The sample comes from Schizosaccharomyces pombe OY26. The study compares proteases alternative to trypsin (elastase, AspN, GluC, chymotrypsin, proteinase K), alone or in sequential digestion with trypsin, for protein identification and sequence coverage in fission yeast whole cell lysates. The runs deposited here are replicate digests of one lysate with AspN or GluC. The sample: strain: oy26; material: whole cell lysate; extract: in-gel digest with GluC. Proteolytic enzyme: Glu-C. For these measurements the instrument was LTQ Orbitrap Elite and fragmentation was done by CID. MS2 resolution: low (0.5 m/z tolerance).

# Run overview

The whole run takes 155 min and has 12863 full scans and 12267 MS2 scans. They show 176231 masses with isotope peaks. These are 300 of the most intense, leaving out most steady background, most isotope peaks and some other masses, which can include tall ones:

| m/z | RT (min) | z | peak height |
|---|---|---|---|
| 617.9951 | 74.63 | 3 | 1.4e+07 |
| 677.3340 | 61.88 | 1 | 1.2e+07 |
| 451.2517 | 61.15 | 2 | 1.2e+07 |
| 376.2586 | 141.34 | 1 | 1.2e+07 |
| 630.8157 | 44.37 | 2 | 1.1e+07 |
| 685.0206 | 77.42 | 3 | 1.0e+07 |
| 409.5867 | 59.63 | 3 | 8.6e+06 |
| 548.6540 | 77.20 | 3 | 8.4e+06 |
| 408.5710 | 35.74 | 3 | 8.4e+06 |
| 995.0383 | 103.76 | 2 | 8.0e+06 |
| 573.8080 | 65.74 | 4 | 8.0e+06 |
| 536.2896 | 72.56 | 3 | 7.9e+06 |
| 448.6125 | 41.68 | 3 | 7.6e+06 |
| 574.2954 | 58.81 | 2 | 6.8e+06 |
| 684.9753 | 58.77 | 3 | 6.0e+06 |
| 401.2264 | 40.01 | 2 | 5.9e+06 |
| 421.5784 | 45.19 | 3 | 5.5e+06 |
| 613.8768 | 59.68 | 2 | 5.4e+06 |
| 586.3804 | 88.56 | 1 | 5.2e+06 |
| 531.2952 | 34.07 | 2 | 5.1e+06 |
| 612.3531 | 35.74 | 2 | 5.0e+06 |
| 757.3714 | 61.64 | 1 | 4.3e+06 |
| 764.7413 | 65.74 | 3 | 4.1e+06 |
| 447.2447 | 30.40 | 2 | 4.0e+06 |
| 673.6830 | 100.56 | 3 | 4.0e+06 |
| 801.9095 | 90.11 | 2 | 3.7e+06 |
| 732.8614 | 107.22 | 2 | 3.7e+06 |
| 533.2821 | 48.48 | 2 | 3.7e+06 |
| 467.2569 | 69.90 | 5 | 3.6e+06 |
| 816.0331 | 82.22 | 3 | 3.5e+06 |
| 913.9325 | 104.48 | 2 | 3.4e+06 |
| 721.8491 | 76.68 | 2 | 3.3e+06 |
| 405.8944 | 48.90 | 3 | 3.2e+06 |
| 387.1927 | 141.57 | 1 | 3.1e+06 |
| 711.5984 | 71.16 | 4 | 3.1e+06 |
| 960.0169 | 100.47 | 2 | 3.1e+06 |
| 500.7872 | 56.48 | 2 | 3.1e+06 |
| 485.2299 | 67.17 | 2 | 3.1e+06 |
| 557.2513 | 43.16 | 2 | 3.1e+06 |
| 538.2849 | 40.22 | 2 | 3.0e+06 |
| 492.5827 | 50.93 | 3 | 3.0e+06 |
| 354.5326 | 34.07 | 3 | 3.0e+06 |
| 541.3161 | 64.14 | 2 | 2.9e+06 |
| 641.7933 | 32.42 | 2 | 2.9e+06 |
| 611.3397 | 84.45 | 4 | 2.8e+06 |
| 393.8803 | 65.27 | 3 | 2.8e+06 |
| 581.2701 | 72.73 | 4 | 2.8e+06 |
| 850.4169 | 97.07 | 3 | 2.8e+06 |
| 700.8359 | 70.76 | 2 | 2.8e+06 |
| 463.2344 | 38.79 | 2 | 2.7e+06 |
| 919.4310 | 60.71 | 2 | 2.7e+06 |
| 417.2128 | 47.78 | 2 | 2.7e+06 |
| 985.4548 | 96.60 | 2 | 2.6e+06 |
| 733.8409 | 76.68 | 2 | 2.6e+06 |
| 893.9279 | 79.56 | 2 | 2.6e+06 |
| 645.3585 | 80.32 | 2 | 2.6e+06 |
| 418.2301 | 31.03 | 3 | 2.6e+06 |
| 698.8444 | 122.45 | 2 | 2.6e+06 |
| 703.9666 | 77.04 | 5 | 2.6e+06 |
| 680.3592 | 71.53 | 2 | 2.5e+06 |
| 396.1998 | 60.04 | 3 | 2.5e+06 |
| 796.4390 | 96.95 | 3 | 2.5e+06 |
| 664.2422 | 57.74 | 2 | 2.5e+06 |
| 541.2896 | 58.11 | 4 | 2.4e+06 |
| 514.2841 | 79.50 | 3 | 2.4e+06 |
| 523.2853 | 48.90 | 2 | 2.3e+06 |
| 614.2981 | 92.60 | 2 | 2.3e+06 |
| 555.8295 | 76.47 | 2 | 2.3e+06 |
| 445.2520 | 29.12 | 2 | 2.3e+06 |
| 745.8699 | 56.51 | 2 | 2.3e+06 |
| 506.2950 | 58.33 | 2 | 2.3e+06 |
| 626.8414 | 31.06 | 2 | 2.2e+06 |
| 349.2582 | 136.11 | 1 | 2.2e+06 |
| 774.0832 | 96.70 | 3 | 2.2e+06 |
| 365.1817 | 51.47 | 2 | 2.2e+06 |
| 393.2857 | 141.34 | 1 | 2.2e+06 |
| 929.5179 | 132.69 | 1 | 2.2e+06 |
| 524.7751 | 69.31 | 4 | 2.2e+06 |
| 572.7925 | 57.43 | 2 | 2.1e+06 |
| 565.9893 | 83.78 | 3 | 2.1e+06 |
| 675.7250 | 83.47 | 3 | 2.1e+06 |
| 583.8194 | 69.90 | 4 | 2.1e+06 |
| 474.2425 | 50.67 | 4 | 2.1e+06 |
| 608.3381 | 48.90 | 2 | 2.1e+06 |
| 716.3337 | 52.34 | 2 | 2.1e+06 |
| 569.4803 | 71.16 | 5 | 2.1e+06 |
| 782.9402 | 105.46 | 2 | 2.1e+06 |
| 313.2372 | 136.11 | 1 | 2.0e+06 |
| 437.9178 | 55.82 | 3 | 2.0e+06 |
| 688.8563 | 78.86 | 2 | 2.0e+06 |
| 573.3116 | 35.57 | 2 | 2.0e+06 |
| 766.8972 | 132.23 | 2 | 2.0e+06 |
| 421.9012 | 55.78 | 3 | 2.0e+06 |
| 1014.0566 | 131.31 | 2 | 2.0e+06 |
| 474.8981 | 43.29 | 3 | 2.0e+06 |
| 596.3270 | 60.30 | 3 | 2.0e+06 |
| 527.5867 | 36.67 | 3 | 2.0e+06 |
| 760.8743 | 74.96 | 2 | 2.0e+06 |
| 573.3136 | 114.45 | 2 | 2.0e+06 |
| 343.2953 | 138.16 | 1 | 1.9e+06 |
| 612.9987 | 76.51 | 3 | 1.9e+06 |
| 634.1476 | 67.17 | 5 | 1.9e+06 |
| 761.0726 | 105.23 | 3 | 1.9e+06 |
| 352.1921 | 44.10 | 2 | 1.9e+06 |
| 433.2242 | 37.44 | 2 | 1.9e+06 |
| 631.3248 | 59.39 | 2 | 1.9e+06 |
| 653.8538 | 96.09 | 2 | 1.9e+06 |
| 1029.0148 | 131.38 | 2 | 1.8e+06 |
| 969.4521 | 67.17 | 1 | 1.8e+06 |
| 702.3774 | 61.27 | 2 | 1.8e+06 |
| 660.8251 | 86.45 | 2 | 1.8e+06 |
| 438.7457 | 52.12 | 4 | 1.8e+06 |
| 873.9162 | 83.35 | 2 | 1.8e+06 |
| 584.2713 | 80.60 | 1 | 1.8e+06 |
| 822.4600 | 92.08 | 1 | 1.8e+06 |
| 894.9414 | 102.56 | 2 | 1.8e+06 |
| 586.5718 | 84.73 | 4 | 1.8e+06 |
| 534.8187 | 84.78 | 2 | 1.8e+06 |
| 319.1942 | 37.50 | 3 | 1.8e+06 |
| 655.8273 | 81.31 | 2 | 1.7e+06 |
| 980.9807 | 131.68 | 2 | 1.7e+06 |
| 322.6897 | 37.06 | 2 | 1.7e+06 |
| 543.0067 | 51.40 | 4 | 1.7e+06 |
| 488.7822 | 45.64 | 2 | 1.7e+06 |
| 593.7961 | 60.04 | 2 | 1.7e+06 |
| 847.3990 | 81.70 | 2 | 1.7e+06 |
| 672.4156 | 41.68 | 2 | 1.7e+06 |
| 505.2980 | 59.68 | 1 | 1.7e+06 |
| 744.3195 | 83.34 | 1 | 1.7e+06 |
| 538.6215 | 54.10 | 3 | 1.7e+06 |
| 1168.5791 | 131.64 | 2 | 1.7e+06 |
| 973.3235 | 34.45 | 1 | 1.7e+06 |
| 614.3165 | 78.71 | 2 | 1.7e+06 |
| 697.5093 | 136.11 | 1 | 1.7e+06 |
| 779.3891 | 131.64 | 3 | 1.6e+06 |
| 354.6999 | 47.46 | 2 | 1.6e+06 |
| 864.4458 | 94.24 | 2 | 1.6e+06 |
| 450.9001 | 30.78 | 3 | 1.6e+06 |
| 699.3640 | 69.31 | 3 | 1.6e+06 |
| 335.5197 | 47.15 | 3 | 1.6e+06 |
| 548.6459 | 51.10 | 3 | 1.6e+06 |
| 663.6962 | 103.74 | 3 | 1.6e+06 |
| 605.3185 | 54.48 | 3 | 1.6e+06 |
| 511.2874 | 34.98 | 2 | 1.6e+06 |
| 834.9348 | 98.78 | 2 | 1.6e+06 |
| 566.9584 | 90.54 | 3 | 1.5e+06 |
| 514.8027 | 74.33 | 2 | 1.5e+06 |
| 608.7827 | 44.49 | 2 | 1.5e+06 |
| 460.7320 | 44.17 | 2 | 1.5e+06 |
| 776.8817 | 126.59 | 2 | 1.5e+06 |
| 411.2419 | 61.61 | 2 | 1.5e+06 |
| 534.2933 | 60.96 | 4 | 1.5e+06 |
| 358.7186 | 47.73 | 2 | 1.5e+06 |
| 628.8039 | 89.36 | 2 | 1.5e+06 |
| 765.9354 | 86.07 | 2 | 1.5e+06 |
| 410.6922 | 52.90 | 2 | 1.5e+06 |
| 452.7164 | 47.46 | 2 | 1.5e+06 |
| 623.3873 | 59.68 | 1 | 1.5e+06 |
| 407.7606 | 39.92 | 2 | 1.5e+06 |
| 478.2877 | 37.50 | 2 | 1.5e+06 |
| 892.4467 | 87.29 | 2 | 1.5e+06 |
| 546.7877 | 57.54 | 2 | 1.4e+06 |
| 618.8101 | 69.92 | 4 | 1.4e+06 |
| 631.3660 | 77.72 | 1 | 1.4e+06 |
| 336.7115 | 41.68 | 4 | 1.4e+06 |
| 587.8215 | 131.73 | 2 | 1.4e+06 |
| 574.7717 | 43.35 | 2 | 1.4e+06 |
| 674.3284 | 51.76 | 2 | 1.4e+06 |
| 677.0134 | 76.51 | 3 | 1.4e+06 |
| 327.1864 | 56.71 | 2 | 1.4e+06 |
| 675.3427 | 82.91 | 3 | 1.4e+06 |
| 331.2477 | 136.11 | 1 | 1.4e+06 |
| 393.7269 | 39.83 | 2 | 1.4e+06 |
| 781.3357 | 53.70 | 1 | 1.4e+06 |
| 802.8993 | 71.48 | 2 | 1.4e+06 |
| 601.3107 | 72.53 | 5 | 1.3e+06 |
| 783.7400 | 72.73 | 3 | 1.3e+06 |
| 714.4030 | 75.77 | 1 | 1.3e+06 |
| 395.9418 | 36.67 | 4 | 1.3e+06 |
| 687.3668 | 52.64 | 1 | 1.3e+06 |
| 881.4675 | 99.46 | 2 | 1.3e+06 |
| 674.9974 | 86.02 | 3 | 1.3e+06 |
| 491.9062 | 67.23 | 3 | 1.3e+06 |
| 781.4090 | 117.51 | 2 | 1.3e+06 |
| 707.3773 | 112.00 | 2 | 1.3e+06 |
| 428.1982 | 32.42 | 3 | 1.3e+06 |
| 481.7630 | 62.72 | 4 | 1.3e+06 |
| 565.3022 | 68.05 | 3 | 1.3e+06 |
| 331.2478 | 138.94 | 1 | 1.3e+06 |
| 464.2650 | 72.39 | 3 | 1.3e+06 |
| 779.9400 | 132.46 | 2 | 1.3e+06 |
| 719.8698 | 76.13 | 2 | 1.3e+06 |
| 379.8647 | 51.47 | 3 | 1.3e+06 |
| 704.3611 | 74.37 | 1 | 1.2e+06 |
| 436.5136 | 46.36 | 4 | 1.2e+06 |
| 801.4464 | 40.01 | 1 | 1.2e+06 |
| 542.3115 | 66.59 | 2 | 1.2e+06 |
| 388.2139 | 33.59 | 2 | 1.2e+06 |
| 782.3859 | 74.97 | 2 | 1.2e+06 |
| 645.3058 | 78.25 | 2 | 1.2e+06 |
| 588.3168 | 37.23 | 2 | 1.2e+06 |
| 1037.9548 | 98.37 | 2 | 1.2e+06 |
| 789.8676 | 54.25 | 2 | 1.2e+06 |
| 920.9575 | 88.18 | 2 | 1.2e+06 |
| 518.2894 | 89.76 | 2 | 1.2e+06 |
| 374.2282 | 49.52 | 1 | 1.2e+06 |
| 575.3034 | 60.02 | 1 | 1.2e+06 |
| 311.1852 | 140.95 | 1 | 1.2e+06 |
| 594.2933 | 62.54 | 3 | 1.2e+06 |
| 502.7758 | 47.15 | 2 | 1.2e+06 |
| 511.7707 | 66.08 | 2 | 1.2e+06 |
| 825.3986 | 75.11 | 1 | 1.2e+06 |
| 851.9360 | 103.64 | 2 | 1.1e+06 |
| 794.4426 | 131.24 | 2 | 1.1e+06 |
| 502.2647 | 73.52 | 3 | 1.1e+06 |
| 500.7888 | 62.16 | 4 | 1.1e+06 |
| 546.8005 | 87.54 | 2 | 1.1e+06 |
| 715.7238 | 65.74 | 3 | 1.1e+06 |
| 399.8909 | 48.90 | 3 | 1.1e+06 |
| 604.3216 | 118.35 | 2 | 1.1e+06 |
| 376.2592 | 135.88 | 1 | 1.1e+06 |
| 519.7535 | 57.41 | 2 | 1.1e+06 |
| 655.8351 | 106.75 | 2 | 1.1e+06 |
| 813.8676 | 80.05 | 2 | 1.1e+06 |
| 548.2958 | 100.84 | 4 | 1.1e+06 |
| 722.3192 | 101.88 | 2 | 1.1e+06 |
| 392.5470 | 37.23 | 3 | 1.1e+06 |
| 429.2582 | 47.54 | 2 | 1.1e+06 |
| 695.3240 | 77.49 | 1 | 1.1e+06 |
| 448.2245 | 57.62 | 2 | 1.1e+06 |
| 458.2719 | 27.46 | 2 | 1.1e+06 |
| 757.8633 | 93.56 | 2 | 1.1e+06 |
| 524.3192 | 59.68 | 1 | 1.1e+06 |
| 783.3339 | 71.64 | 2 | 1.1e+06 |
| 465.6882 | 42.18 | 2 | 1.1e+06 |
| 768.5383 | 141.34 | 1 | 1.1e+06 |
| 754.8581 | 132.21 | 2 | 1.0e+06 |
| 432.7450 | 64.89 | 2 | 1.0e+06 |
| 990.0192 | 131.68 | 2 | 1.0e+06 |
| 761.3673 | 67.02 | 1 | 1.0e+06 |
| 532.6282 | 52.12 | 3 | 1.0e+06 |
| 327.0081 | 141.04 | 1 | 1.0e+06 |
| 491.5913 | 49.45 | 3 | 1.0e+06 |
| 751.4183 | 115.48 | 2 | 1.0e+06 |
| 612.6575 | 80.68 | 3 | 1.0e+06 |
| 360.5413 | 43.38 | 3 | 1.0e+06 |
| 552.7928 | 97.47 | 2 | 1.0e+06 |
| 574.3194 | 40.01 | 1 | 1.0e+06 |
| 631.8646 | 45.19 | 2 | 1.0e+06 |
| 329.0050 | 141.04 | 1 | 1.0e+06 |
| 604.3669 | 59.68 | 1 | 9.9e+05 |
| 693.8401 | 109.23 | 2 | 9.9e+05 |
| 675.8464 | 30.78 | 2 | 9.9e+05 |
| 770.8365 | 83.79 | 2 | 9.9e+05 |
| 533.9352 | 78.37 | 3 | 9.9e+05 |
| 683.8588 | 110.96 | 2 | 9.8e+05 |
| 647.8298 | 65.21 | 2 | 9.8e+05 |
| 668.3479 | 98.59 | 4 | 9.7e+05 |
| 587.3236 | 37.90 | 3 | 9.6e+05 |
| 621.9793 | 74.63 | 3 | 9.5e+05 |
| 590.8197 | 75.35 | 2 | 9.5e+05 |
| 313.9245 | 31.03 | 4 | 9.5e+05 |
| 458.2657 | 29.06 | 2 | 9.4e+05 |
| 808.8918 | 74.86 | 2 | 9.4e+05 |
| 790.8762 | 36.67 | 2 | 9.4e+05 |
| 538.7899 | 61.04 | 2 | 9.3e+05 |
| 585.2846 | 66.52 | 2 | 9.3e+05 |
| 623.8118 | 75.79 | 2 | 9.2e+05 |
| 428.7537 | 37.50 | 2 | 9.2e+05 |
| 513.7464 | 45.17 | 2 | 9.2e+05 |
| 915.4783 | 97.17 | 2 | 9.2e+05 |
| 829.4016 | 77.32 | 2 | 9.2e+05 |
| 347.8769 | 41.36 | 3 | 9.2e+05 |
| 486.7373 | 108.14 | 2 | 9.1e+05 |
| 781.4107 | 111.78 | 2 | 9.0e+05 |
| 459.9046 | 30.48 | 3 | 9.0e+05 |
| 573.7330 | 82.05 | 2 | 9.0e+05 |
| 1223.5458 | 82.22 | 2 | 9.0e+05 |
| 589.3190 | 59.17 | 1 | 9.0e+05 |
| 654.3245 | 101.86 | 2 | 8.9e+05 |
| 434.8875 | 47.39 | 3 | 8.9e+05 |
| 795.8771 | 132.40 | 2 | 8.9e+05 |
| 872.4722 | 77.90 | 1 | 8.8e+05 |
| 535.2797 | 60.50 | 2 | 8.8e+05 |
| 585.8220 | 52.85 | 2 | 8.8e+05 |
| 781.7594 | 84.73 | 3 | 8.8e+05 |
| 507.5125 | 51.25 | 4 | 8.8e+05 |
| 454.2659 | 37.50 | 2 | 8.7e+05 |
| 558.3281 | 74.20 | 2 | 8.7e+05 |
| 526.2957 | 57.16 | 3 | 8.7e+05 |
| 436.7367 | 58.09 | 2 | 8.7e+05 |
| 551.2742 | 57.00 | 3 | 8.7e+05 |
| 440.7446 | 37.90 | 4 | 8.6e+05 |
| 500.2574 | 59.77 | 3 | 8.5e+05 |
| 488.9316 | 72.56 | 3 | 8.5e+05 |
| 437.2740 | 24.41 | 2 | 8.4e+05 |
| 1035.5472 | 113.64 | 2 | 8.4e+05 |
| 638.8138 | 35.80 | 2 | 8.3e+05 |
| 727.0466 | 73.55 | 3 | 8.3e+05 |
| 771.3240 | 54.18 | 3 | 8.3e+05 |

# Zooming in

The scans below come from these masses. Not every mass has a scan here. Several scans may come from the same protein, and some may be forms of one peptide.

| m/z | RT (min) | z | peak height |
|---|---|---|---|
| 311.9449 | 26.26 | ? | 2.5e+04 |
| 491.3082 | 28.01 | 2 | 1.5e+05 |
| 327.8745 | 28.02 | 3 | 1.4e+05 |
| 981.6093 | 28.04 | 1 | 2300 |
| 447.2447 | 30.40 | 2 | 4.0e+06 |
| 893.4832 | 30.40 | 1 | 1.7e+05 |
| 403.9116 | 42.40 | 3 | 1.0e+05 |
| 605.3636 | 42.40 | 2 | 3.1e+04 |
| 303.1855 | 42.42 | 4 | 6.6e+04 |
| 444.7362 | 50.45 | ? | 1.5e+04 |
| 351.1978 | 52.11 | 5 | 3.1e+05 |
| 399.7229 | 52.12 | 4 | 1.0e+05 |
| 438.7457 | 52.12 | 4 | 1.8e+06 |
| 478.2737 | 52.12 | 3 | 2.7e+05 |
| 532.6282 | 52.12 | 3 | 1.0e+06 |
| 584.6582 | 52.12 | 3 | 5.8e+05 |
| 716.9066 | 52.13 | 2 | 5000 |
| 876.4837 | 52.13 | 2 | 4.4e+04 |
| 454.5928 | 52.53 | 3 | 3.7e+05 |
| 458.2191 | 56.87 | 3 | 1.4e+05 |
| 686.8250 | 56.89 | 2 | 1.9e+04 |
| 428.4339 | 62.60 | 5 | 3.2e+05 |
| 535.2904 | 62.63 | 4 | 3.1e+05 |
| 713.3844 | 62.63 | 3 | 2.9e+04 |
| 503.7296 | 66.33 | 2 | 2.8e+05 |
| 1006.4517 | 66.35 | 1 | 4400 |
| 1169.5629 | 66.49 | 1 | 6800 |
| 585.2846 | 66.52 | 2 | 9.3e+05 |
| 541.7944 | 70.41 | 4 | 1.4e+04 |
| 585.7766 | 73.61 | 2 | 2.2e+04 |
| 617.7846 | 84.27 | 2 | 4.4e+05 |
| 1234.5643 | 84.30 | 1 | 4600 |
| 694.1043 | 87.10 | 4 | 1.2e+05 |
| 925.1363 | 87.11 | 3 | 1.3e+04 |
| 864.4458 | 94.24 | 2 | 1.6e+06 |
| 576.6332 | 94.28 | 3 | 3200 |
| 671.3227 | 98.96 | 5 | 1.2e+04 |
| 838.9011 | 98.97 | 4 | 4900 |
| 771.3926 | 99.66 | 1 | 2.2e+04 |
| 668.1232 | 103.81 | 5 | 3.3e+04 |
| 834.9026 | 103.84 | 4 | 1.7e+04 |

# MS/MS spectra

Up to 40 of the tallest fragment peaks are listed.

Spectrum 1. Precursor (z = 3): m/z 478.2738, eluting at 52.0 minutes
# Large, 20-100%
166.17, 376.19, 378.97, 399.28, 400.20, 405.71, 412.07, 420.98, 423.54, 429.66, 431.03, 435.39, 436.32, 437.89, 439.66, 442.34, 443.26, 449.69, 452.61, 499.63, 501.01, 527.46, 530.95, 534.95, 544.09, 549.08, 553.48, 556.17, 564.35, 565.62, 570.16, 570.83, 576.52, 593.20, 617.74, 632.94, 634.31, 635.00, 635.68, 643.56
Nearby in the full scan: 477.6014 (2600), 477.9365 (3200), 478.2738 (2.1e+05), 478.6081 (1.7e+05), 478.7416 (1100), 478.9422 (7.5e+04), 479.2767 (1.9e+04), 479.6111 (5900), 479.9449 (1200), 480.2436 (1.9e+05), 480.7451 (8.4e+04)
Peak identities: 166.17 y1+, 436.32 y4+, 564.35 y5+, 420.98 y7++, 549.08 y10++, 617.74 y11++, 593.20 b7+, 378.97 b8++, 435.39 b9++, 499.63 b10++, 534.95 b11++, 634.31 b13++
Peptide matches: {"AGAHAGKYIKAAKF": "almost certain, 99%"}
Protein: Enolase 1-1 (eno101, P40370)

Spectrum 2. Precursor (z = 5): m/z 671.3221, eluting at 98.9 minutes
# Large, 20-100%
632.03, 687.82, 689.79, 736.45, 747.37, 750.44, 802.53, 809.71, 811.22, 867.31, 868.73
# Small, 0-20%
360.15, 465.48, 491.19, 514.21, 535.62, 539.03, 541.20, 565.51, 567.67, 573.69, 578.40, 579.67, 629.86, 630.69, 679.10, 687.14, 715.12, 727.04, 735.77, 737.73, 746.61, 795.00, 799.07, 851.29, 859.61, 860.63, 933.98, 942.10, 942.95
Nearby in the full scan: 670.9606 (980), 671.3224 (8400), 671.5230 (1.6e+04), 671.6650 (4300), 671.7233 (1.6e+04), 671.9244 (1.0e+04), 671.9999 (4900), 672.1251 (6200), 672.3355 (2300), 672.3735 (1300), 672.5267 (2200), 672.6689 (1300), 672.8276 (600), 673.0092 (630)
Peak identities: 539.03 y9++, 632.03 y10++, 811.22 y13++, 868.73 y14++, 579.67 y14+++, 942.10 y15++, 465.48 b8++, 565.51 b10++, 629.86 b11++, 687.82 b12++, 735.77 b13++, 809.71 b14++, 867.31 b15++, 859.61 y14-H2O++, 802.53 a7+
Peptide matches: {"LSKKYPIVSIEDPFDQDDWSAWTHM(ox)KAE": "highly likely, 85%"}
Protein: Enolase 1-1 (eno101, P40370)

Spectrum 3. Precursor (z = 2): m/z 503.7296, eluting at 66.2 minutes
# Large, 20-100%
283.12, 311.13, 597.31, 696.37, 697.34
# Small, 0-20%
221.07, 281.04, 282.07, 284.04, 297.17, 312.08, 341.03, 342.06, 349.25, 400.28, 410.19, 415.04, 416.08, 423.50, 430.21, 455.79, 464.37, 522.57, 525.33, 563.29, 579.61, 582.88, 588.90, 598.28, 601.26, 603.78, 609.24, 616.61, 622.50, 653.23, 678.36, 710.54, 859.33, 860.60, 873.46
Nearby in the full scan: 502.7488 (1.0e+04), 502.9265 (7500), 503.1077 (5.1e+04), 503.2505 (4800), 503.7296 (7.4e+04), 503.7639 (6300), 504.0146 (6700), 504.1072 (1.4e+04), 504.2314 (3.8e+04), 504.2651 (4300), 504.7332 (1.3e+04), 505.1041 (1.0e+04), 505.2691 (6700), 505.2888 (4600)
Peak identities: 297.17 y2+, 597.31 y5+, 696.37 y6+, 859.33 y7+, 430.21 y7++, 311.13 b2+, 410.19 b3+, 525.33 b4+, 873.46 b7+, 678.36 y6-H2O+, 283.12 a2+, 598.28 y5+ isotope, 697.34 y6+ isotope
Peptide matches: {"FYVDGKYD": "almost certain, 99%"}
Protein: Enolase 1-1 (eno101, P40370)

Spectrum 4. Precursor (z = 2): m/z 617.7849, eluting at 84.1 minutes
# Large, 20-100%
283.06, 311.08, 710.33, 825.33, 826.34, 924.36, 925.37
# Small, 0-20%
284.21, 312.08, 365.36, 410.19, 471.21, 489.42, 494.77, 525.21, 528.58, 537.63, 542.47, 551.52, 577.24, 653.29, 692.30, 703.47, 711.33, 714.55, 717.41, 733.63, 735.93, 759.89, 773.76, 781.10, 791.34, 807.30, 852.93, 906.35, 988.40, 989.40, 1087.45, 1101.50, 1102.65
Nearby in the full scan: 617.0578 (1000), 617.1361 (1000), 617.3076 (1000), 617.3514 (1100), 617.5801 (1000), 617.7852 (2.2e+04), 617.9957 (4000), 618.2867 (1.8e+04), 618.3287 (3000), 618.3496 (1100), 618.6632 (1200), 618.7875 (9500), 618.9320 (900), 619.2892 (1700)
Against scan 3, this peptide measures about 228.11 Da heavier. Shared peaks include that scan's b2+ and b3+. Moved by the same mass: that scan's b7+ to 1101.50 (b9+ here), y5+ to 825.33 (y7+ here), y6+ to 924.36 (y8+ here), y7+ to 1087.45 (y9+ here).
Peak identities: 653.29 y5+, 710.33 y6+, 825.33 y7+, 924.36 y8+, 1087.45 y9+, 311.08 b2+, 410.19 b3+, 988.40 b8+, 1101.50 b9+, 551.52 b9++, 807.30 y7-H2O+, 906.35 y8-H2O+, 283.06 a2+, 525.21 y4+ or b4+, 692.30 b6-H2O+ or y6-H2O+, 711.33 y6+ isotope, 826.34 y7+ isotope, 925.37 y8+ isotope, 989.40 b8+ isotope, 1102.65 b9+ isotope
Peptide matches: {"FYVDGKYDLD": "almost certain, 99%"}
Protein: Enolase 1-1 (eno101, P40370)

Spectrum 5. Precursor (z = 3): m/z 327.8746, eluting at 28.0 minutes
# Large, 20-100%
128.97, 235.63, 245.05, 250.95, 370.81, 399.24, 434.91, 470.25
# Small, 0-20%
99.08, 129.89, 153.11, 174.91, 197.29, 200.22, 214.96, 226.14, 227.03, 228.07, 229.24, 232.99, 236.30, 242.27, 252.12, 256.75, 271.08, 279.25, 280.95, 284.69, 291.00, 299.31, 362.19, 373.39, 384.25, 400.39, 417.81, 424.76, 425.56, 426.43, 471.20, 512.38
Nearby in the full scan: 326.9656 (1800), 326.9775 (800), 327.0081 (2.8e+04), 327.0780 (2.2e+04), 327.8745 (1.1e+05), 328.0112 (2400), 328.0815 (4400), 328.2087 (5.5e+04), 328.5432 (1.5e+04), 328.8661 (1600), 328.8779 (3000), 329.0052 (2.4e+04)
Peak identities: 245.05 y2+, 470.25 y4+, 235.63 y4++, 370.81 y7++, 434.91 y8++, 242.27 b2+, 384.25 b4+, 512.38 b5+, 256.75 b5++, 417.81 b8++, 471.20 y4+ isotope
Peptide matches: {"IKAAKPKPE": "almost certain, 99%"}
Protein: Enolase 1-1 (eno101, P40370)

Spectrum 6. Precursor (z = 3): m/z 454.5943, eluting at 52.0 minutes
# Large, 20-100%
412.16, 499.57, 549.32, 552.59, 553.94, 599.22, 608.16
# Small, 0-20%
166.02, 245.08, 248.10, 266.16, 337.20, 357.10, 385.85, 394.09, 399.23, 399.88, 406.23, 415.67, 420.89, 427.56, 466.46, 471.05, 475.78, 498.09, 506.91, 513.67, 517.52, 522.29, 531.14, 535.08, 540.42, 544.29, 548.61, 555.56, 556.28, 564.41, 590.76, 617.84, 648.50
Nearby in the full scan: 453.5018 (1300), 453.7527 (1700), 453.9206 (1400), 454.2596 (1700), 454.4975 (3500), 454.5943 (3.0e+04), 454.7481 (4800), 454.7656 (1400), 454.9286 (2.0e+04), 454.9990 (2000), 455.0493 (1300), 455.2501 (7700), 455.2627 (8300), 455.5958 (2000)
Relative to scan 1, the neutral mass is about 71.04 Da lighter. Recurring here: scan 1's y1+, y5+, y7++ and y10++. Moved by the same mass, divided by the ion's charge: that scan's b7+ to 522.29 (b6+ here), b11++ to 499.57 (b10++ here), b13++ to 599.22 (b12++ here).
Peak identities: 166.02 y1+, 564.41 y5+, 420.89 y7++, 513.67 y9++, 549.32 y10++, 412.16 y11+++, 266.16 b3+, 337.20 b4+, 394.09 b5+, 522.29 b6+, 499.57 b10++, 535.08 b11++, 599.22 b12++, 248.10 b3-H2O+, 399.88 b8++ or b12+++
Peptide matches: {"GAHAGKYIKAAKF": "almost certain, 99%"}
Protein: Enolase 1-1 (eno101, P40370)

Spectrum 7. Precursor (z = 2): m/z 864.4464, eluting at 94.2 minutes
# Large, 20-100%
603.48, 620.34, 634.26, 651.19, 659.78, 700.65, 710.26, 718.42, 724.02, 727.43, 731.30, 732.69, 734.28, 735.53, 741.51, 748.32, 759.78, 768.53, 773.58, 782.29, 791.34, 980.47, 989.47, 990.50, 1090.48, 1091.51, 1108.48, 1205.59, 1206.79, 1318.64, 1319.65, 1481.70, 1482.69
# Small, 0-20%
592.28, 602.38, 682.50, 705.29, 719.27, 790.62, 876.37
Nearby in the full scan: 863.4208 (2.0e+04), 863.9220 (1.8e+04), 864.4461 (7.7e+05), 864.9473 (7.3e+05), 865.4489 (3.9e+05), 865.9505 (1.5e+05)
Peak identities: 980.47 y8+, 1108.48 y9+, 620.34 b5+, 748.32 b6+, 876.37 b7+, 989.47 b8+, 1090.48 b9+, 1205.59 b10+, 603.48 b10++, 1318.64 b11+, 659.78 b11++, 1481.70 b12+, 741.51 b12++, 602.38 b5-H2O+, 731.30 b6-NH3+, 592.28 a5+, 990.50 b8+ isotope, 1319.65 b11+ isotope, 1482.69 b12+ isotope
Peptide matches: {"NKLTYQQLTDLYVE": "almost certain, 99%"}
Protein: Enolase 1-1 (eno101, P40370)

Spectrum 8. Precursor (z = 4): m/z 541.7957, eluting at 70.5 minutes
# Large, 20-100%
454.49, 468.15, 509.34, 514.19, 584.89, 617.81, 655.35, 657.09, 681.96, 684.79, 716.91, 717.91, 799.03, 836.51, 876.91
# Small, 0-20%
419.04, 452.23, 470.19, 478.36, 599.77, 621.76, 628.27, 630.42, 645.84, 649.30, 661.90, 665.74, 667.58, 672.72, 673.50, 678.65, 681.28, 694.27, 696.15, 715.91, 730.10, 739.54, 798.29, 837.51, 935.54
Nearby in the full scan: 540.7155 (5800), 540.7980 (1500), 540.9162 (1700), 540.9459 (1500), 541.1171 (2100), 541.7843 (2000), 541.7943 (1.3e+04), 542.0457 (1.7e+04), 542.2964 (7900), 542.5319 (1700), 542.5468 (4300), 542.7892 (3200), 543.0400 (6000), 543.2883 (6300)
Peak identities: 617.81 y11++, 681.28 y13++, 716.91 y14++, 798.29 y15++, 584.89 y17+++, 657.09 y19+++, 470.19 b5+, 452.23 b5-H2O+
Peptide matches: {"(+26)-LGSEGVYAGAHAGKYIKAAKF": "less likely, 30%"}
Protein: Enolase 1-1 (eno101, P40370), if the peptide is right

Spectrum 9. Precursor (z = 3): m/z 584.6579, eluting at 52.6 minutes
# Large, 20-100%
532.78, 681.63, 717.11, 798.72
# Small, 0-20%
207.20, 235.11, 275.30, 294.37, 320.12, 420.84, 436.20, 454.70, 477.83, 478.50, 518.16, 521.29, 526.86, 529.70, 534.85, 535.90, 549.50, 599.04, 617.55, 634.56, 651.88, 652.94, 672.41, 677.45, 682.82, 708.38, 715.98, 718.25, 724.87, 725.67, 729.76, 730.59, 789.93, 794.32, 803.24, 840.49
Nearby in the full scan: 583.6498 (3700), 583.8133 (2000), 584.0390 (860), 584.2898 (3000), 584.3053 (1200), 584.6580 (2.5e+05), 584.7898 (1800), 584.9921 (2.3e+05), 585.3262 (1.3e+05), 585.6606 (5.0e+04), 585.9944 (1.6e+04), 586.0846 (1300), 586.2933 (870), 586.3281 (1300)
Against scan 1, the neutral mass is about 319.15 Da heavier. The two peak together, so the shorter may have broken off the longer in the ion source. The peaks in common include scan 1's y4+, y7++ and y11++. Shifted by that mass, divided by the ion's charge: that scan's b13++ to 794.32 (b16++ here).
Peak identities: 294.37 y2+, 436.20 y4+, 677.45 y6+, 840.49 y7+, 420.84 y7++, 617.55 y11++, 652.94 y12++, 681.63 y13++, 717.11 y14++, 798.72 y15++, 532.78 y15+++, 320.12 b3+, 794.32 b16++
Peptide matches: {"GVYAGAHAGKYIKAAKF": "almost certain, 99%"}
Protein: Enolase 1-1 (eno101, P40370)

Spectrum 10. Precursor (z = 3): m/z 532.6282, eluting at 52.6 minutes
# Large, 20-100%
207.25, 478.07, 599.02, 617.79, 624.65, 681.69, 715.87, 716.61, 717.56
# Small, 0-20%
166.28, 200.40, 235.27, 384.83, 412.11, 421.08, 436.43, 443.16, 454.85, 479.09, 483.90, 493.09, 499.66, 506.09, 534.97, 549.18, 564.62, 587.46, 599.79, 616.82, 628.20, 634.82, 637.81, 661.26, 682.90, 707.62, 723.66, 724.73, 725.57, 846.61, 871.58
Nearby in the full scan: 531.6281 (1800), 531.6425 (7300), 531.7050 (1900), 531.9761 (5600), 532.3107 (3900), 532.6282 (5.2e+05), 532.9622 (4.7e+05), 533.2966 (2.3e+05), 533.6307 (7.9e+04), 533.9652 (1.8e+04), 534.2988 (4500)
Compared with scan 9, this peptide measures about 156.09 Da lighter. The two peak together, so the shorter may have broken off the longer in the ion source. Shared peaks include scan 9's y4+, y7++, y11++ and y13++. Shifted by that mass, divided by the ion's charge: scan 9's b16++ to 715.87 (b14++ here).
Peak identities: 166.28 y1+, 436.43 y4+, 421.08 y7++, 549.18 y10++, 617.79 y11++, 681.69 y13++, 454.85 y13+++, 235.27 b2+, 628.20 b7+, 616.82 b12++, 715.87 b14++, 207.25 a2+
Peptide matches: {"YAGAHAGKYIKAAKF": "almost certain, 99%"}
Protein: Enolase 1-1 (eno101, P40370)

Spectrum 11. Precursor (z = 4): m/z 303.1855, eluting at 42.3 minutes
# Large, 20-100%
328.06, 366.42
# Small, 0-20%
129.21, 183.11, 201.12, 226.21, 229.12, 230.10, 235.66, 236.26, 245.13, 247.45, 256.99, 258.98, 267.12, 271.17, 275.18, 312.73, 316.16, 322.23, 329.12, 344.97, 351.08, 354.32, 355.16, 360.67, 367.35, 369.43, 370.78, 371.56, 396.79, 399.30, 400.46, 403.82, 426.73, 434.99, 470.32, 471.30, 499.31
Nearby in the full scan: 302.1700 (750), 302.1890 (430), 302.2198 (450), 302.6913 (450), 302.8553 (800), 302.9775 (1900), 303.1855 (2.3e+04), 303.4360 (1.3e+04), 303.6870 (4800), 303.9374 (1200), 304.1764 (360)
Peak identities: 245.13 y2+, 434.99 y8++, 328.06 y9+++, 366.42 y10+++, 229.12 b2+, 201.12 a2+, 235.66 b4++ or y4++, 370.78 y7++ or b7++, 470.32 y4+ or b4+
Peptide matches: {"LDIKAAKPKPE": "almost certain, 99%"}
Protein: Enolase 1-1 (eno101, P40370)

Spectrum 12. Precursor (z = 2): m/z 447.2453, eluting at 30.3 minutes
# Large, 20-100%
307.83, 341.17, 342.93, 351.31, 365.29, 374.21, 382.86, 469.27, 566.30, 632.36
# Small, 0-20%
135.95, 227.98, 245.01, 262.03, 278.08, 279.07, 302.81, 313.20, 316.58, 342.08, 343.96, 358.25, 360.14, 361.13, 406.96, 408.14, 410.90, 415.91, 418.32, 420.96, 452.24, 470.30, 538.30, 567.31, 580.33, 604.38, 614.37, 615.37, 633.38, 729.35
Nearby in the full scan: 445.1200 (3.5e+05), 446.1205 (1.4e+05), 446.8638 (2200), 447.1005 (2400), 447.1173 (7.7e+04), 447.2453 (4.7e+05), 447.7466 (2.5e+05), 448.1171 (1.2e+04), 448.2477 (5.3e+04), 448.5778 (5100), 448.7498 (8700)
Peak identities: 262.03 y2+, 341.17 b3+, 469.27 b4+, 632.36 b5+, 245.01 y2-NH3+, 452.24 b4-NH3+, 614.37 b5-H2O+, 729.35 b6-NH3+, 313.20 a3+, 604.38 a5+, 135.95 immonium Y, 470.30 b4+ isotope, 633.38 b5+ isotope
Peptide matches: {"RLAKYNE": "almost certain, 99%"}
Protein: Enolase 1-1 (eno101, P40370) (or a close relative)

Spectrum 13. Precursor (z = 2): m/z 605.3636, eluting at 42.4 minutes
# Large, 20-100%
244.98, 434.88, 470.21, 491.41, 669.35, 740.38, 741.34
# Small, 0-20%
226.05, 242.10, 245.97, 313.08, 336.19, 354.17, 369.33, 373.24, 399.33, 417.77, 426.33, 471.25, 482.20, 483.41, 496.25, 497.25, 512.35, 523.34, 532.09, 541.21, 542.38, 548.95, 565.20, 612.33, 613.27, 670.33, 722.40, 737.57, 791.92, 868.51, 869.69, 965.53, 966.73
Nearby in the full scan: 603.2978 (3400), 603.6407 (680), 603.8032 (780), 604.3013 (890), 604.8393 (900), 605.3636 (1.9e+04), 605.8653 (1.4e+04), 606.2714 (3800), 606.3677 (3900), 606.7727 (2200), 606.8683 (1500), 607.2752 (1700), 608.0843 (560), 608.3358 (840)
Against scan 5, the neutral mass is about 228.11 Da heavier. Recurring here: that scan's y2+ and y8++. Shifted by that mass: that scan's b4+ to 612.33 (b6+ here).
Peak identities: 244.98 y2+, 373.24 y3+, 669.35 y6+, 740.38 y7+, 868.51 y8+, 434.88 y8++, 491.41 y9++, 548.95 y10++, 541.21 b5+, 612.33 b6+, 965.53 b9+, 523.34 b5-H2O+, 470.21 y4+ or b4+, 542.38 b5+ isotope, 613.27 b6+ isotope, 670.33 y6+ isotope, 741.34 y7+ isotope, 869.69 y8+ isotope, 966.73 b9+ isotope
Peptide matches: {"LDIKAAKPKPE": "almost certain, 99%"}
Protein: Enolase 1-1 (eno101, P40370)

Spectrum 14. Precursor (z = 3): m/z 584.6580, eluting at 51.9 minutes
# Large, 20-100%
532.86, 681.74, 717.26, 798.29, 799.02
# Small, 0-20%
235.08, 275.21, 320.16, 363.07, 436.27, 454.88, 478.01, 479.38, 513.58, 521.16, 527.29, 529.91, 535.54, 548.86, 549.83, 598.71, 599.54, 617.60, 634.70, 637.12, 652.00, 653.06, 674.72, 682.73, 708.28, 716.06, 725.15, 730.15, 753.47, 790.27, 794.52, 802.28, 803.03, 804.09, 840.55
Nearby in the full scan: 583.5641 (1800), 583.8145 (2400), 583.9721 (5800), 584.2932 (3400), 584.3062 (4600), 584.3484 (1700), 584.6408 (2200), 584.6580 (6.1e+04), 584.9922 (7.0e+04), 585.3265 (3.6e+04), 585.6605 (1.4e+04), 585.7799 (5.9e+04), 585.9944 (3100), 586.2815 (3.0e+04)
Same precursor as scan 9. Shared peaks include that scan's y4+, y7+, y11++, y12++, y13++, y14++, y15++ and y15+++.
Peak identities: 436.27 y4+, 840.55 y7+, 513.58 y9++, 548.86 y10++, 617.60 y11++, 653.06 y12++, 681.74 y13++, 717.26 y14++, 798.29 y15++, 532.86 y15+++, 320.16 b3+, 730.15 b15++
Peptide matches: {"GVYAGAHAGKYIKAAKF": "almost certain, 99%"}
Protein: Enolase 1-1 (eno101, P40370)

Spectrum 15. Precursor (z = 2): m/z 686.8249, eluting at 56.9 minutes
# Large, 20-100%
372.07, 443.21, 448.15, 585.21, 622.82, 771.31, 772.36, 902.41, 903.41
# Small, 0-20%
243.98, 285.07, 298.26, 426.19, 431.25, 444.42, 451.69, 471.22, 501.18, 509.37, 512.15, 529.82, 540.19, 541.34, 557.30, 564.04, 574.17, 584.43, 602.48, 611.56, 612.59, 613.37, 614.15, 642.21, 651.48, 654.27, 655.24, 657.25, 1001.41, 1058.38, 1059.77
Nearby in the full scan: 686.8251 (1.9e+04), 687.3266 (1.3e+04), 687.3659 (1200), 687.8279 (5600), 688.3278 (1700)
Peak identities: 448.15 y4+, 585.21 y5+, 771.31 y7+, 902.41 y8+, 451.69 y8++, 1001.41 y9+, 501.18 y9++, 1058.38 y10+, 529.82 y10++, 622.82 y11++, 651.48 y12++, 372.07 b4+, 471.22 b5+, 541.34 b10++, 613.37 b12++, 431.25 y4-NH3+, 654.27 y6-H2O+, 642.21 y12-H2O++, 443.21 a5+, 772.36 y7+ isotope, 903.41 y8+ isotope
Peptide matches: {"AGWGVMVSHRSGE": "almost certain, 99%"}
Protein: Enolase 1-1 (eno101, P40370)

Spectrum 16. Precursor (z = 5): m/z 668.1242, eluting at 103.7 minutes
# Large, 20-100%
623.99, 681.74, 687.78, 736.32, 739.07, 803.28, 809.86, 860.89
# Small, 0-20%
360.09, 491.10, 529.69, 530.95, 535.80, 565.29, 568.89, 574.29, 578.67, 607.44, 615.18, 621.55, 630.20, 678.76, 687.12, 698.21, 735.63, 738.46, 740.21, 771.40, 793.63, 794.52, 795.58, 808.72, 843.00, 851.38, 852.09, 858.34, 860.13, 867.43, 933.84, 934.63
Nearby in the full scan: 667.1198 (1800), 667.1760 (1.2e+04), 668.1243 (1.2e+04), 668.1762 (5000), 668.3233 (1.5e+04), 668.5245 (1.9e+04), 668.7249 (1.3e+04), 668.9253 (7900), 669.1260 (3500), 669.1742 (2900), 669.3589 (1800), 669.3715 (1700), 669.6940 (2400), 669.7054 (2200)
Relative to scan 2, the neutral mass is about 15.99 Da lighter. The peaks in common include that scan's b11++, b14++ and b15++. Moved by the same mass, divided by the ion's charge: scan 2's y9++ to 530.95, y10++ to 623.99, y14+++ to 574.29, y15++ to 933.84.
Peak identities: 530.95 y9++, 623.99 y10++, 739.07 y12++, 860.13 y14++, 574.29 y14+++, 933.84 y15++, 630.20 b11++, 736.32 b13++, 809.86 b14++, 867.43 b15++, 578.67 b15+++, 687.78 b12++ or y17-H2O+++, 803.28 y13++ or y20+++
Peptide matches: {"LSKKYPIVSIEDPFDQDDWSAWTHMKAE": "highly likely, 90%"}
Protein: Enolase 1-1 (eno101, P40370)

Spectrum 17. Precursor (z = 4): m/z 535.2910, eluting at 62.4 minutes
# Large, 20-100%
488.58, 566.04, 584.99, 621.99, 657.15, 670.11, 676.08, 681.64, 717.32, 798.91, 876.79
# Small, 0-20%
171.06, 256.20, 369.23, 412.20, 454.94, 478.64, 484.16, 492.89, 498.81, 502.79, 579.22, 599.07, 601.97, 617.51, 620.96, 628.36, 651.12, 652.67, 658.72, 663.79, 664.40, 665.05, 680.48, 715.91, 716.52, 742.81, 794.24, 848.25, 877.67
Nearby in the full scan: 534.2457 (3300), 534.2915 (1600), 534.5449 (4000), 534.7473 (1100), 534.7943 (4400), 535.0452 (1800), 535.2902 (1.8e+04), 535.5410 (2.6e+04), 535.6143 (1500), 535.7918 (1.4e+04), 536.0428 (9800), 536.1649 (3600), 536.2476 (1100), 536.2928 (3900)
Compared with scan 14, the neutral mass is about 386.18 Da heavier. The peaks in common include scan 14's y11++, y13++ and y14++.
Peak identities: 617.51 y11++, 681.64 y13++, 454.94 y13+++, 717.32 y14++, 478.64 y14+++, 798.91 y15++, 848.25 y16++, 566.04 y16+++, 876.79 y17++, 584.99 y17+++, 657.15 y19+++, 676.08 y20+++, 171.06 b2+, 658.72 b20+++, 369.23 b4-H2O+
Peptide matches: {"LGSEGVYAGAHAGKYIKAAKF": "almost certain, 99%"}
Protein: Enolase 1-1 (eno101, P40370)

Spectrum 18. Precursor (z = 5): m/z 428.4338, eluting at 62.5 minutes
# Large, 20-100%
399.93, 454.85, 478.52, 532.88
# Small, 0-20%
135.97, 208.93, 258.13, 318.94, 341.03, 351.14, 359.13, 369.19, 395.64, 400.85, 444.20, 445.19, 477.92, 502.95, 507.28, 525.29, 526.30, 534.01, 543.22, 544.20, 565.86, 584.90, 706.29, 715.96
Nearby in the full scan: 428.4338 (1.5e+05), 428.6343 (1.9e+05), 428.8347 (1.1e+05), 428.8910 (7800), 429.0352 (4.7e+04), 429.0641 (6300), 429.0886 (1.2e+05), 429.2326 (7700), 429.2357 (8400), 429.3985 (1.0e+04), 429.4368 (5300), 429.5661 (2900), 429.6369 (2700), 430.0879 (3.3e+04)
Peak identities: 454.85 y13+++, 478.52 y14+++, 532.88 y15+++, 444.20 b5+, 543.22 b6+, 525.29 b6-H2O+, 359.13 a4+, 445.19 b5+ isotope, 526.30 b6-H2O+ isotope, 544.20 b6+ isotope
Peptide matches: {"LGSEGVYAGAHAGKYIKAAKF": "highly likely, 90%"}
Protein: Enolase 1-1 (eno101, P40370)

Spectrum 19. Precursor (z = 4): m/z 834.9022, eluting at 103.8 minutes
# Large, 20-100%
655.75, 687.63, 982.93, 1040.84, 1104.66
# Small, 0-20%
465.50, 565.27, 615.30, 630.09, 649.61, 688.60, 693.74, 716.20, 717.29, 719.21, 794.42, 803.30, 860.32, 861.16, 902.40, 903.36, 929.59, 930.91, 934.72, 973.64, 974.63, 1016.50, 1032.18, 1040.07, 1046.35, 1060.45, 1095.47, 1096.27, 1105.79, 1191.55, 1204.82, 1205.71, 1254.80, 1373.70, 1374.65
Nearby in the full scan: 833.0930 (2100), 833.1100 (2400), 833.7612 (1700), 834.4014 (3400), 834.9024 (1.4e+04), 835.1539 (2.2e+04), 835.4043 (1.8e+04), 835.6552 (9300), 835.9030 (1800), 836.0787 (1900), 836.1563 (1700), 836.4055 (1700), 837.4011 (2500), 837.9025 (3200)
Compared with scan 2, this peptide measures about 15.99 Da lighter. Shared peaks include that scan's b8++, b10++, b11++ and b12++. Shifted by that mass, divided by the ion's charge: that scan's y14++ to 860.32.
Peak identities: 615.30 y5+, 716.20 y6+, 902.40 y7+, 1060.45 y9+, 860.32 y14++, 655.75 y16+++, 1040.07 y17++, 693.74 y17+++, 1104.66 y18++, 1204.82 y20++, 929.59 b8+, 465.50 b8++, 1016.50 b9+, 565.27 b10++, 630.09 b11++, 1373.70 b12+, 687.63 b12++, 930.91 b16++, 1095.47 y18-H2O++, 973.64 y8+ or y16-H2O++, 1374.65 b12+ isotope
Peptide matches: {"LSKKYPIVSIEDPFDQDDWSAWTHMKAE": "almost certain, 99%"}
Protein: Enolase 1-1 (eno101, P40370)

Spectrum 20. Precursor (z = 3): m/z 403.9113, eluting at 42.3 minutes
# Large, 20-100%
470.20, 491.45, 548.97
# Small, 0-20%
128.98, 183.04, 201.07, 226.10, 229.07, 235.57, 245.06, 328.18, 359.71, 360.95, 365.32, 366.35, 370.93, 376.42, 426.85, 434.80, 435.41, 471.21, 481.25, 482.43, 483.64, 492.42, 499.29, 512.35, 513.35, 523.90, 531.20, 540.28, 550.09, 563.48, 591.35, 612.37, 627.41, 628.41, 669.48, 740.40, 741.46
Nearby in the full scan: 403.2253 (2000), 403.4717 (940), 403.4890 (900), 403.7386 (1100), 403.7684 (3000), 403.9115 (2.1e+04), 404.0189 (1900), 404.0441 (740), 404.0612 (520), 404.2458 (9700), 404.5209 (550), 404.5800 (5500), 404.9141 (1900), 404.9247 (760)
Same neutral mass as scan 13, at another charge and at about the same time. Recurring here: that scan's b6+, y2+, y6+, y8++, y9++ and y10++.
Peak identities: 245.06 y2+, 669.48 y6+, 434.80 y8++, 491.45 y9++, 548.97 y10++, 229.07 b2+, 612.37 b6+, 201.07 a2+, 370.93 b7++ or y7++, 470.20 y4+ or b4+, 540.28 y10-NH3++ or y10-H2O++, 740.40 y7+ or b7+
Peptide matches: {"LDIKAAKPKPE": "almost certain, 99%"}
Protein: Enolase 1-1 (eno101, P40370)

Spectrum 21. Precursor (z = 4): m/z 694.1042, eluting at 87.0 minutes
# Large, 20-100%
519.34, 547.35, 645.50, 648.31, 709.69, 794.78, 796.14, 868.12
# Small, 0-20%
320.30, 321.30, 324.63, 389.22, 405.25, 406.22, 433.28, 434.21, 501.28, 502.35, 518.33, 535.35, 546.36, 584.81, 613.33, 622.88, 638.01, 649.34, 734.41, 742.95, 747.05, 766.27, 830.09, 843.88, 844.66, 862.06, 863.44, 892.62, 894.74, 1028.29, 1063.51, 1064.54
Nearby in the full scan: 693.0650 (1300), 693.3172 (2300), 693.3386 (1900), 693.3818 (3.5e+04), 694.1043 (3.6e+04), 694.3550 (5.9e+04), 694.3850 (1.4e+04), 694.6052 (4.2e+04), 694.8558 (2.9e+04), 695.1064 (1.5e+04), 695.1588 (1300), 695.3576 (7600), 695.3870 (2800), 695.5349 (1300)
Peak identities: 648.31 y5+, 324.63 y5++, 863.44 y8+, 645.50 y12++, 766.27 y15++, 794.78 y16++, 843.88 y17++, 894.74 y18++, 747.05 y22+++, 796.14 y23+++, 868.12 y25+++, 389.22 b4+, 742.95 b15++, 638.01 b19+++, 1028.29 b21++, 518.33 b5-H2O+, 709.69 y14++ or b22+++, 1063.51 b22++ or y21++
Peptide matches: {"TADTFISHLTVGIGAGQLKSGAPC(cam)RSE": "almost certain, 99%"}
Protein: Enolase 1-1 (eno101, P40370)

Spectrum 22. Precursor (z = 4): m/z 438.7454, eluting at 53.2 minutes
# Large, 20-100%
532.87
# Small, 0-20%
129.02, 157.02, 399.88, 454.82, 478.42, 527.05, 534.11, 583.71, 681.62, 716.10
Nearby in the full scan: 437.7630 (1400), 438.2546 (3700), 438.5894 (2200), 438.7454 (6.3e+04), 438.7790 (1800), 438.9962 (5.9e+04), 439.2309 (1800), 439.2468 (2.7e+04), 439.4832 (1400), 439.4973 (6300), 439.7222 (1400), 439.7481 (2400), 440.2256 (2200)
Relative to scan 18, the neutral mass is about 386.18 Da lighter. The peaks in common include scan 18's y13+++, y14+++ and y15+++.
Peak identities: 454.82 y13+++, 478.42 y14+++, 532.87 y15+++
Peptide matches: {"GVYAGAHAGKYIKAAKF": "about even, 60%"}
Protein: Enolase 1-1 (eno101, P40370), if the peptide is right

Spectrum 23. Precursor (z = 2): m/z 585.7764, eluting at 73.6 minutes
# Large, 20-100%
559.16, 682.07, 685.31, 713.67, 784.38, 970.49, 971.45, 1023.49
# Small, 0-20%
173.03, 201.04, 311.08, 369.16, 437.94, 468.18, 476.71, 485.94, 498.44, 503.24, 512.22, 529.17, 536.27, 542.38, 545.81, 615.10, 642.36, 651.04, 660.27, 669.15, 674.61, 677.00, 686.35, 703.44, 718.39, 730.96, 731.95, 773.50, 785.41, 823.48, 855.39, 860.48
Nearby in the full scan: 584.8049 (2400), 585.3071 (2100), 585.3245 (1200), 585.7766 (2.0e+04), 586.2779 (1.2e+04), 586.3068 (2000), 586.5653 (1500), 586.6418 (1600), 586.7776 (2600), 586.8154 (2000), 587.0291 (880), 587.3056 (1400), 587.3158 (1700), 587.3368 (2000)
Peak identities: 311.08 y2+, 529.17 y4+, 685.31 y5+, 784.38 y6+, 855.39 y7+, 970.49 y8+, 485.94 y8++, 542.38 y9++, 201.04 b2+, 642.36 b6+, 773.50 b7+, 860.48 b8+, 1023.49 b9+, 476.71 y8-H2O++, 369.16 b4-H2O+, 468.18 b5-H2O+, 173.03 a2+, 512.22 y4-NH3+ or b9++, 686.35 y5+ isotope, 785.41 y6+ isotope, 971.45 y8+ isotope
Peptide matches: {"SLN(deam)AVRMSYE": "almost certain, 99%"}
Protein: Enolase 1-1 (eno101, P40370)

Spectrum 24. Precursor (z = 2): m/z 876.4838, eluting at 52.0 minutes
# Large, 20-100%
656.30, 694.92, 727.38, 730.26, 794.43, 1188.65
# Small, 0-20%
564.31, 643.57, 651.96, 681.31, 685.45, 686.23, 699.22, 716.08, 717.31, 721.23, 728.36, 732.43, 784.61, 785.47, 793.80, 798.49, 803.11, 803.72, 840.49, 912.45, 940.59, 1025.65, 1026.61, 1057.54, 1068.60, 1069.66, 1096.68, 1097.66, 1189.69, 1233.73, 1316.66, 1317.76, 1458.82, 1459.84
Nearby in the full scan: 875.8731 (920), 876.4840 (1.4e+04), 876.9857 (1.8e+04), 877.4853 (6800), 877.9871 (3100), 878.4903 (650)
Same neutral mass as scan 14, at another charge and at about the same time. The peaks in common include that scan's b15++, y7+ and y15++.
Peak identities: 564.31 y5+, 840.49 y7+, 1025.65 y9+, 1096.68 y10+, 1233.73 y11+, 798.49 y15++, 656.30 b7+, 727.38 b8+, 912.45 b10+, 1188.65 b12+, 1316.66 b13+, 1458.82 b15+, 730.26 b15++, 794.43 b16++, 1057.54 b11-H2O+, 728.36 b8+ isotope, 1026.61 y9+ isotope, 1097.66 y10+ isotope, 1189.69 b12+ isotope, 1317.76 b13+ isotope, 1459.84 b15+ isotope
Peptide matches: {"GVYAGAHAGKYIKAAKF": "almost certain, 99%"}
Protein: Enolase 1-1 (eno101, P40370)

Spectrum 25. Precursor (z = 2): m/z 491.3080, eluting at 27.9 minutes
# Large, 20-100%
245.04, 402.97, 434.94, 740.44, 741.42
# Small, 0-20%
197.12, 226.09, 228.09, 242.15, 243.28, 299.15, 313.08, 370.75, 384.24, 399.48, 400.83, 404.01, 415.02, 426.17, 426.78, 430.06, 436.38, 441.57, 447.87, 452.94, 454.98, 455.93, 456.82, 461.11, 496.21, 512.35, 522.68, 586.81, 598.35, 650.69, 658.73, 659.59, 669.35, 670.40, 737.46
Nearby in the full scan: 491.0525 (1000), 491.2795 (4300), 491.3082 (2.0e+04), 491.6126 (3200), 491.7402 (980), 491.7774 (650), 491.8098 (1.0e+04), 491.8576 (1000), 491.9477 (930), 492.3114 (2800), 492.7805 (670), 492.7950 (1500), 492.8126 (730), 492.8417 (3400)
Same neutral mass as scan 5, at another charge and at about the same time. Recurring here: that scan's b2+, b4+, b5+, y2+, y7++ and y8++.
Peak identities: 245.04 y2+, 598.35 y5+, 669.35 y6+, 740.44 y7+, 370.75 y7++, 434.94 y8++, 242.15 b2+, 313.08 b3+, 384.24 b4+, 512.35 b5+, 737.46 b7+, 228.09 y2-NH3+, 670.40 y6+ isotope, 741.42 y7+ isotope
Peptide matches: {"IKAAKPKPE": "almost certain, 99%"}
Protein: Enolase 1-1 (eno101, P40370)

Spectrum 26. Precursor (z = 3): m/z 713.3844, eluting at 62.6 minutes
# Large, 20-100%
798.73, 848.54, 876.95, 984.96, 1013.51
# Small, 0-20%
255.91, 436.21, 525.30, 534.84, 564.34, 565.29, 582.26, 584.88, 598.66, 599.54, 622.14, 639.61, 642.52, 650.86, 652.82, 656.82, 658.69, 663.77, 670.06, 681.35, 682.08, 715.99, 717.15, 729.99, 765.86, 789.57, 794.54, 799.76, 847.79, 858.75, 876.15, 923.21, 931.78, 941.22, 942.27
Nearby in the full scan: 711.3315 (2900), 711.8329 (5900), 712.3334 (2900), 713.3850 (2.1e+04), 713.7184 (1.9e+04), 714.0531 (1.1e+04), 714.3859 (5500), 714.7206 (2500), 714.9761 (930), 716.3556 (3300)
The same neutral mass as scan 17, at another charge and at about the same time. Shared peaks include scan 17's b20+++, y13++, y14++, y15++, y17++, y17+++ and y19+++.
Peak identities: 436.21 y4+, 564.34 y5+, 652.82 y12++, 681.35 y13++, 717.15 y14++, 798.73 y15++, 876.95 y17++, 584.88 y17+++, 941.22 y18++, 984.96 y19++, 656.82 y19+++, 1013.51 y20++, 923.21 b19++, 658.69 b20+++, 525.30 b6-H2O+
Peptide matches: {"LGSEGVYAGAHAGKYIKAAKF": "almost certain, 99%"}
Protein: Enolase 1-1 (eno101, P40370)

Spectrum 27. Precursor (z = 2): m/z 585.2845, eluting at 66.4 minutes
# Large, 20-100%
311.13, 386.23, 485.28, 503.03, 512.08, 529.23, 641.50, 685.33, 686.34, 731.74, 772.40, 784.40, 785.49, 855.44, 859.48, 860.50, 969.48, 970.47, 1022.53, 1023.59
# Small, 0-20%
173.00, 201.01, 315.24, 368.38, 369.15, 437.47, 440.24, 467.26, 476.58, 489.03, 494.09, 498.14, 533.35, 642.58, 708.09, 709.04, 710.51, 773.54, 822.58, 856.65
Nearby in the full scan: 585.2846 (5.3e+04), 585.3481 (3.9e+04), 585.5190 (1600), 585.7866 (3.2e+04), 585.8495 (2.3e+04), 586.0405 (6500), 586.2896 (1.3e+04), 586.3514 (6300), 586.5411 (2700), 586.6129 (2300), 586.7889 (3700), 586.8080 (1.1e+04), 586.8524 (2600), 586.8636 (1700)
Against scan 23, this peptide measures about 0.98 Da lighter. Shared peaks include scan 23's b2+, y2+, y4+, y5+, y6+ and y7+.
Peak identities: 311.13 y2+, 529.23 y4+, 685.33 y5+, 784.40 y6+, 855.44 y7+, 969.48 y8+, 201.01 b2+, 315.24 b3+, 386.23 b4+, 485.28 b5+, 641.50 b6+, 772.40 b7+, 859.48 b8+, 1022.53 b9+, 467.26 b5-H2O+, 642.58 b6+ isotope, 686.34 y5+ isotope, 773.54 b7+ isotope, 785.49 y6+ isotope, 860.50 b8+ isotope, 970.47 y8+ isotope, 1023.59 b9+ isotope
Peptide matches: {"SLNAVRMSYE": "almost certain, 99%"}
Protein: Enolase 1-1 (eno101, P40370)

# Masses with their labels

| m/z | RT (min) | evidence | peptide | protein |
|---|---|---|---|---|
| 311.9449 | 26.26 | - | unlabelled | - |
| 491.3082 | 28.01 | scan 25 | IKAAKPKPE | eno101 |
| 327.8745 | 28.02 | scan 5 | IKAAKPKPE | eno101 |
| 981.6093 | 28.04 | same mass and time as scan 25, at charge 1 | IKAAKPKPE | eno101 |
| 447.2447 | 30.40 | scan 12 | RLAKYNE | eno101 (or a close relative) |
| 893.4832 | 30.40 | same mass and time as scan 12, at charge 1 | RLAKYNE | eno101 (or a close relative) |
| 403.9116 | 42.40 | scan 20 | LDIKAAKPKPE | eno101 |
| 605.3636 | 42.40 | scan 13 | LDIKAAKPKPE | eno101 |
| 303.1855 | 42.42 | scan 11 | LDIKAAKPKPE | eno101 |
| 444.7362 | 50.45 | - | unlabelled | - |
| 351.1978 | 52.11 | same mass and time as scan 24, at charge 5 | GVYAGAHAGKYIKAAKF | eno101 |
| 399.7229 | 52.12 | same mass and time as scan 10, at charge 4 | YAGAHAGKYIKAAKF | eno101 |
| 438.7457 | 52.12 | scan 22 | GVYAGAHAGKYIKAAKF (uncertain) | eno101, if the peptide is right |
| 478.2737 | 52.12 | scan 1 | AGAHAGKYIKAAKF | eno101 |
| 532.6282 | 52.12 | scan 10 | YAGAHAGKYIKAAKF | eno101 |
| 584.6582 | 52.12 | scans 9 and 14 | GVYAGAHAGKYIKAAKF | eno101 |
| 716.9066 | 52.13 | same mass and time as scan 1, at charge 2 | AGAHAGKYIKAAKF | eno101 |
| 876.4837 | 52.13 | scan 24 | GVYAGAHAGKYIKAAKF | eno101 |
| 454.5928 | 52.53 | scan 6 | GAHAGKYIKAAKF | eno101 |
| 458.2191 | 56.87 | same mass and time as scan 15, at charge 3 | AGWGVMVSHRSGE | eno101 |
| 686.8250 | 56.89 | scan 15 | AGWGVMVSHRSGE | eno101 |
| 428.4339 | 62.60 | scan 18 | LGSEGVYAGAHAGKYIKAAKF | eno101 |
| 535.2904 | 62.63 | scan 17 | LGSEGVYAGAHAGKYIKAAKF | eno101 |
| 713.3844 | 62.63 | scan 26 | LGSEGVYAGAHAGKYIKAAKF | eno101 |
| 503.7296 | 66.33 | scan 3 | FYVDGKYD | eno101 |
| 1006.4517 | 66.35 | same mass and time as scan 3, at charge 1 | FYVDGKYD | eno101 |
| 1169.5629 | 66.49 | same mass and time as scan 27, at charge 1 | SLNAVRMSYE | eno101 |
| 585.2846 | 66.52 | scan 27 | SLNAVRMSYE | eno101 |
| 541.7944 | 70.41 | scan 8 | (+26)-LGSEGVYAGAHAGKYIKAAKF (only a guess) | eno101, if the peptide is right |
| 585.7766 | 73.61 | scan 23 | SLN(deam)AVRMSYE | eno101 |
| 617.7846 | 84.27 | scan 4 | FYVDGKYDLD | eno101 |
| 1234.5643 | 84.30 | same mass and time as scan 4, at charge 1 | FYVDGKYDLD | eno101 |
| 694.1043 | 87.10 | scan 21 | TADTFISHLTVGIGAGQLKSGAPC(cam)RSE | eno101 |
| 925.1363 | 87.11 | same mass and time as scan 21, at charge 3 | TADTFISHLTVGIGAGQLKSGAPC(cam)RSE | eno101 |
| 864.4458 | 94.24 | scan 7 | NKLTYQQLTDLYVE | eno101 |
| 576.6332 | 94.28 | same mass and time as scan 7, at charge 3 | NKLTYQQLTDLYVE | eno101 |
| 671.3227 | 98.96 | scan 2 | LSKKYPIVSIEDPFDQDDWSAWTHM(ox)KAE | eno101 |
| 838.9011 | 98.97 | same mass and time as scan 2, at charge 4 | LSKKYPIVSIEDPFDQDDWSAWTHM(ox)KAE | eno101 |
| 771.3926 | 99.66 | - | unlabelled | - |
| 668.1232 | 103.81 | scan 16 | LSKKYPIVSIEDPFDQDDWSAWTHMKAE | eno101 |
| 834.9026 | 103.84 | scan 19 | LSKKYPIVSIEDPFDQDDWSAWTHMKAE | eno101 |

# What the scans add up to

- Scans 1, 2, 3, 4, 5, 6, 7, 9, 10, 11, 12, 13, 14, 15, 16, 17, 18, 19, 20, 21, 23, 24, 25, 26 and 27: 15 peptides of Enolase 1-1 (eno101, P40370). These scans cover residues 252-312, 355-411 and 419-439 of its 439 residues. 1 of the peptides could also come from a close relative. Scans 8 and 22 may belong here too.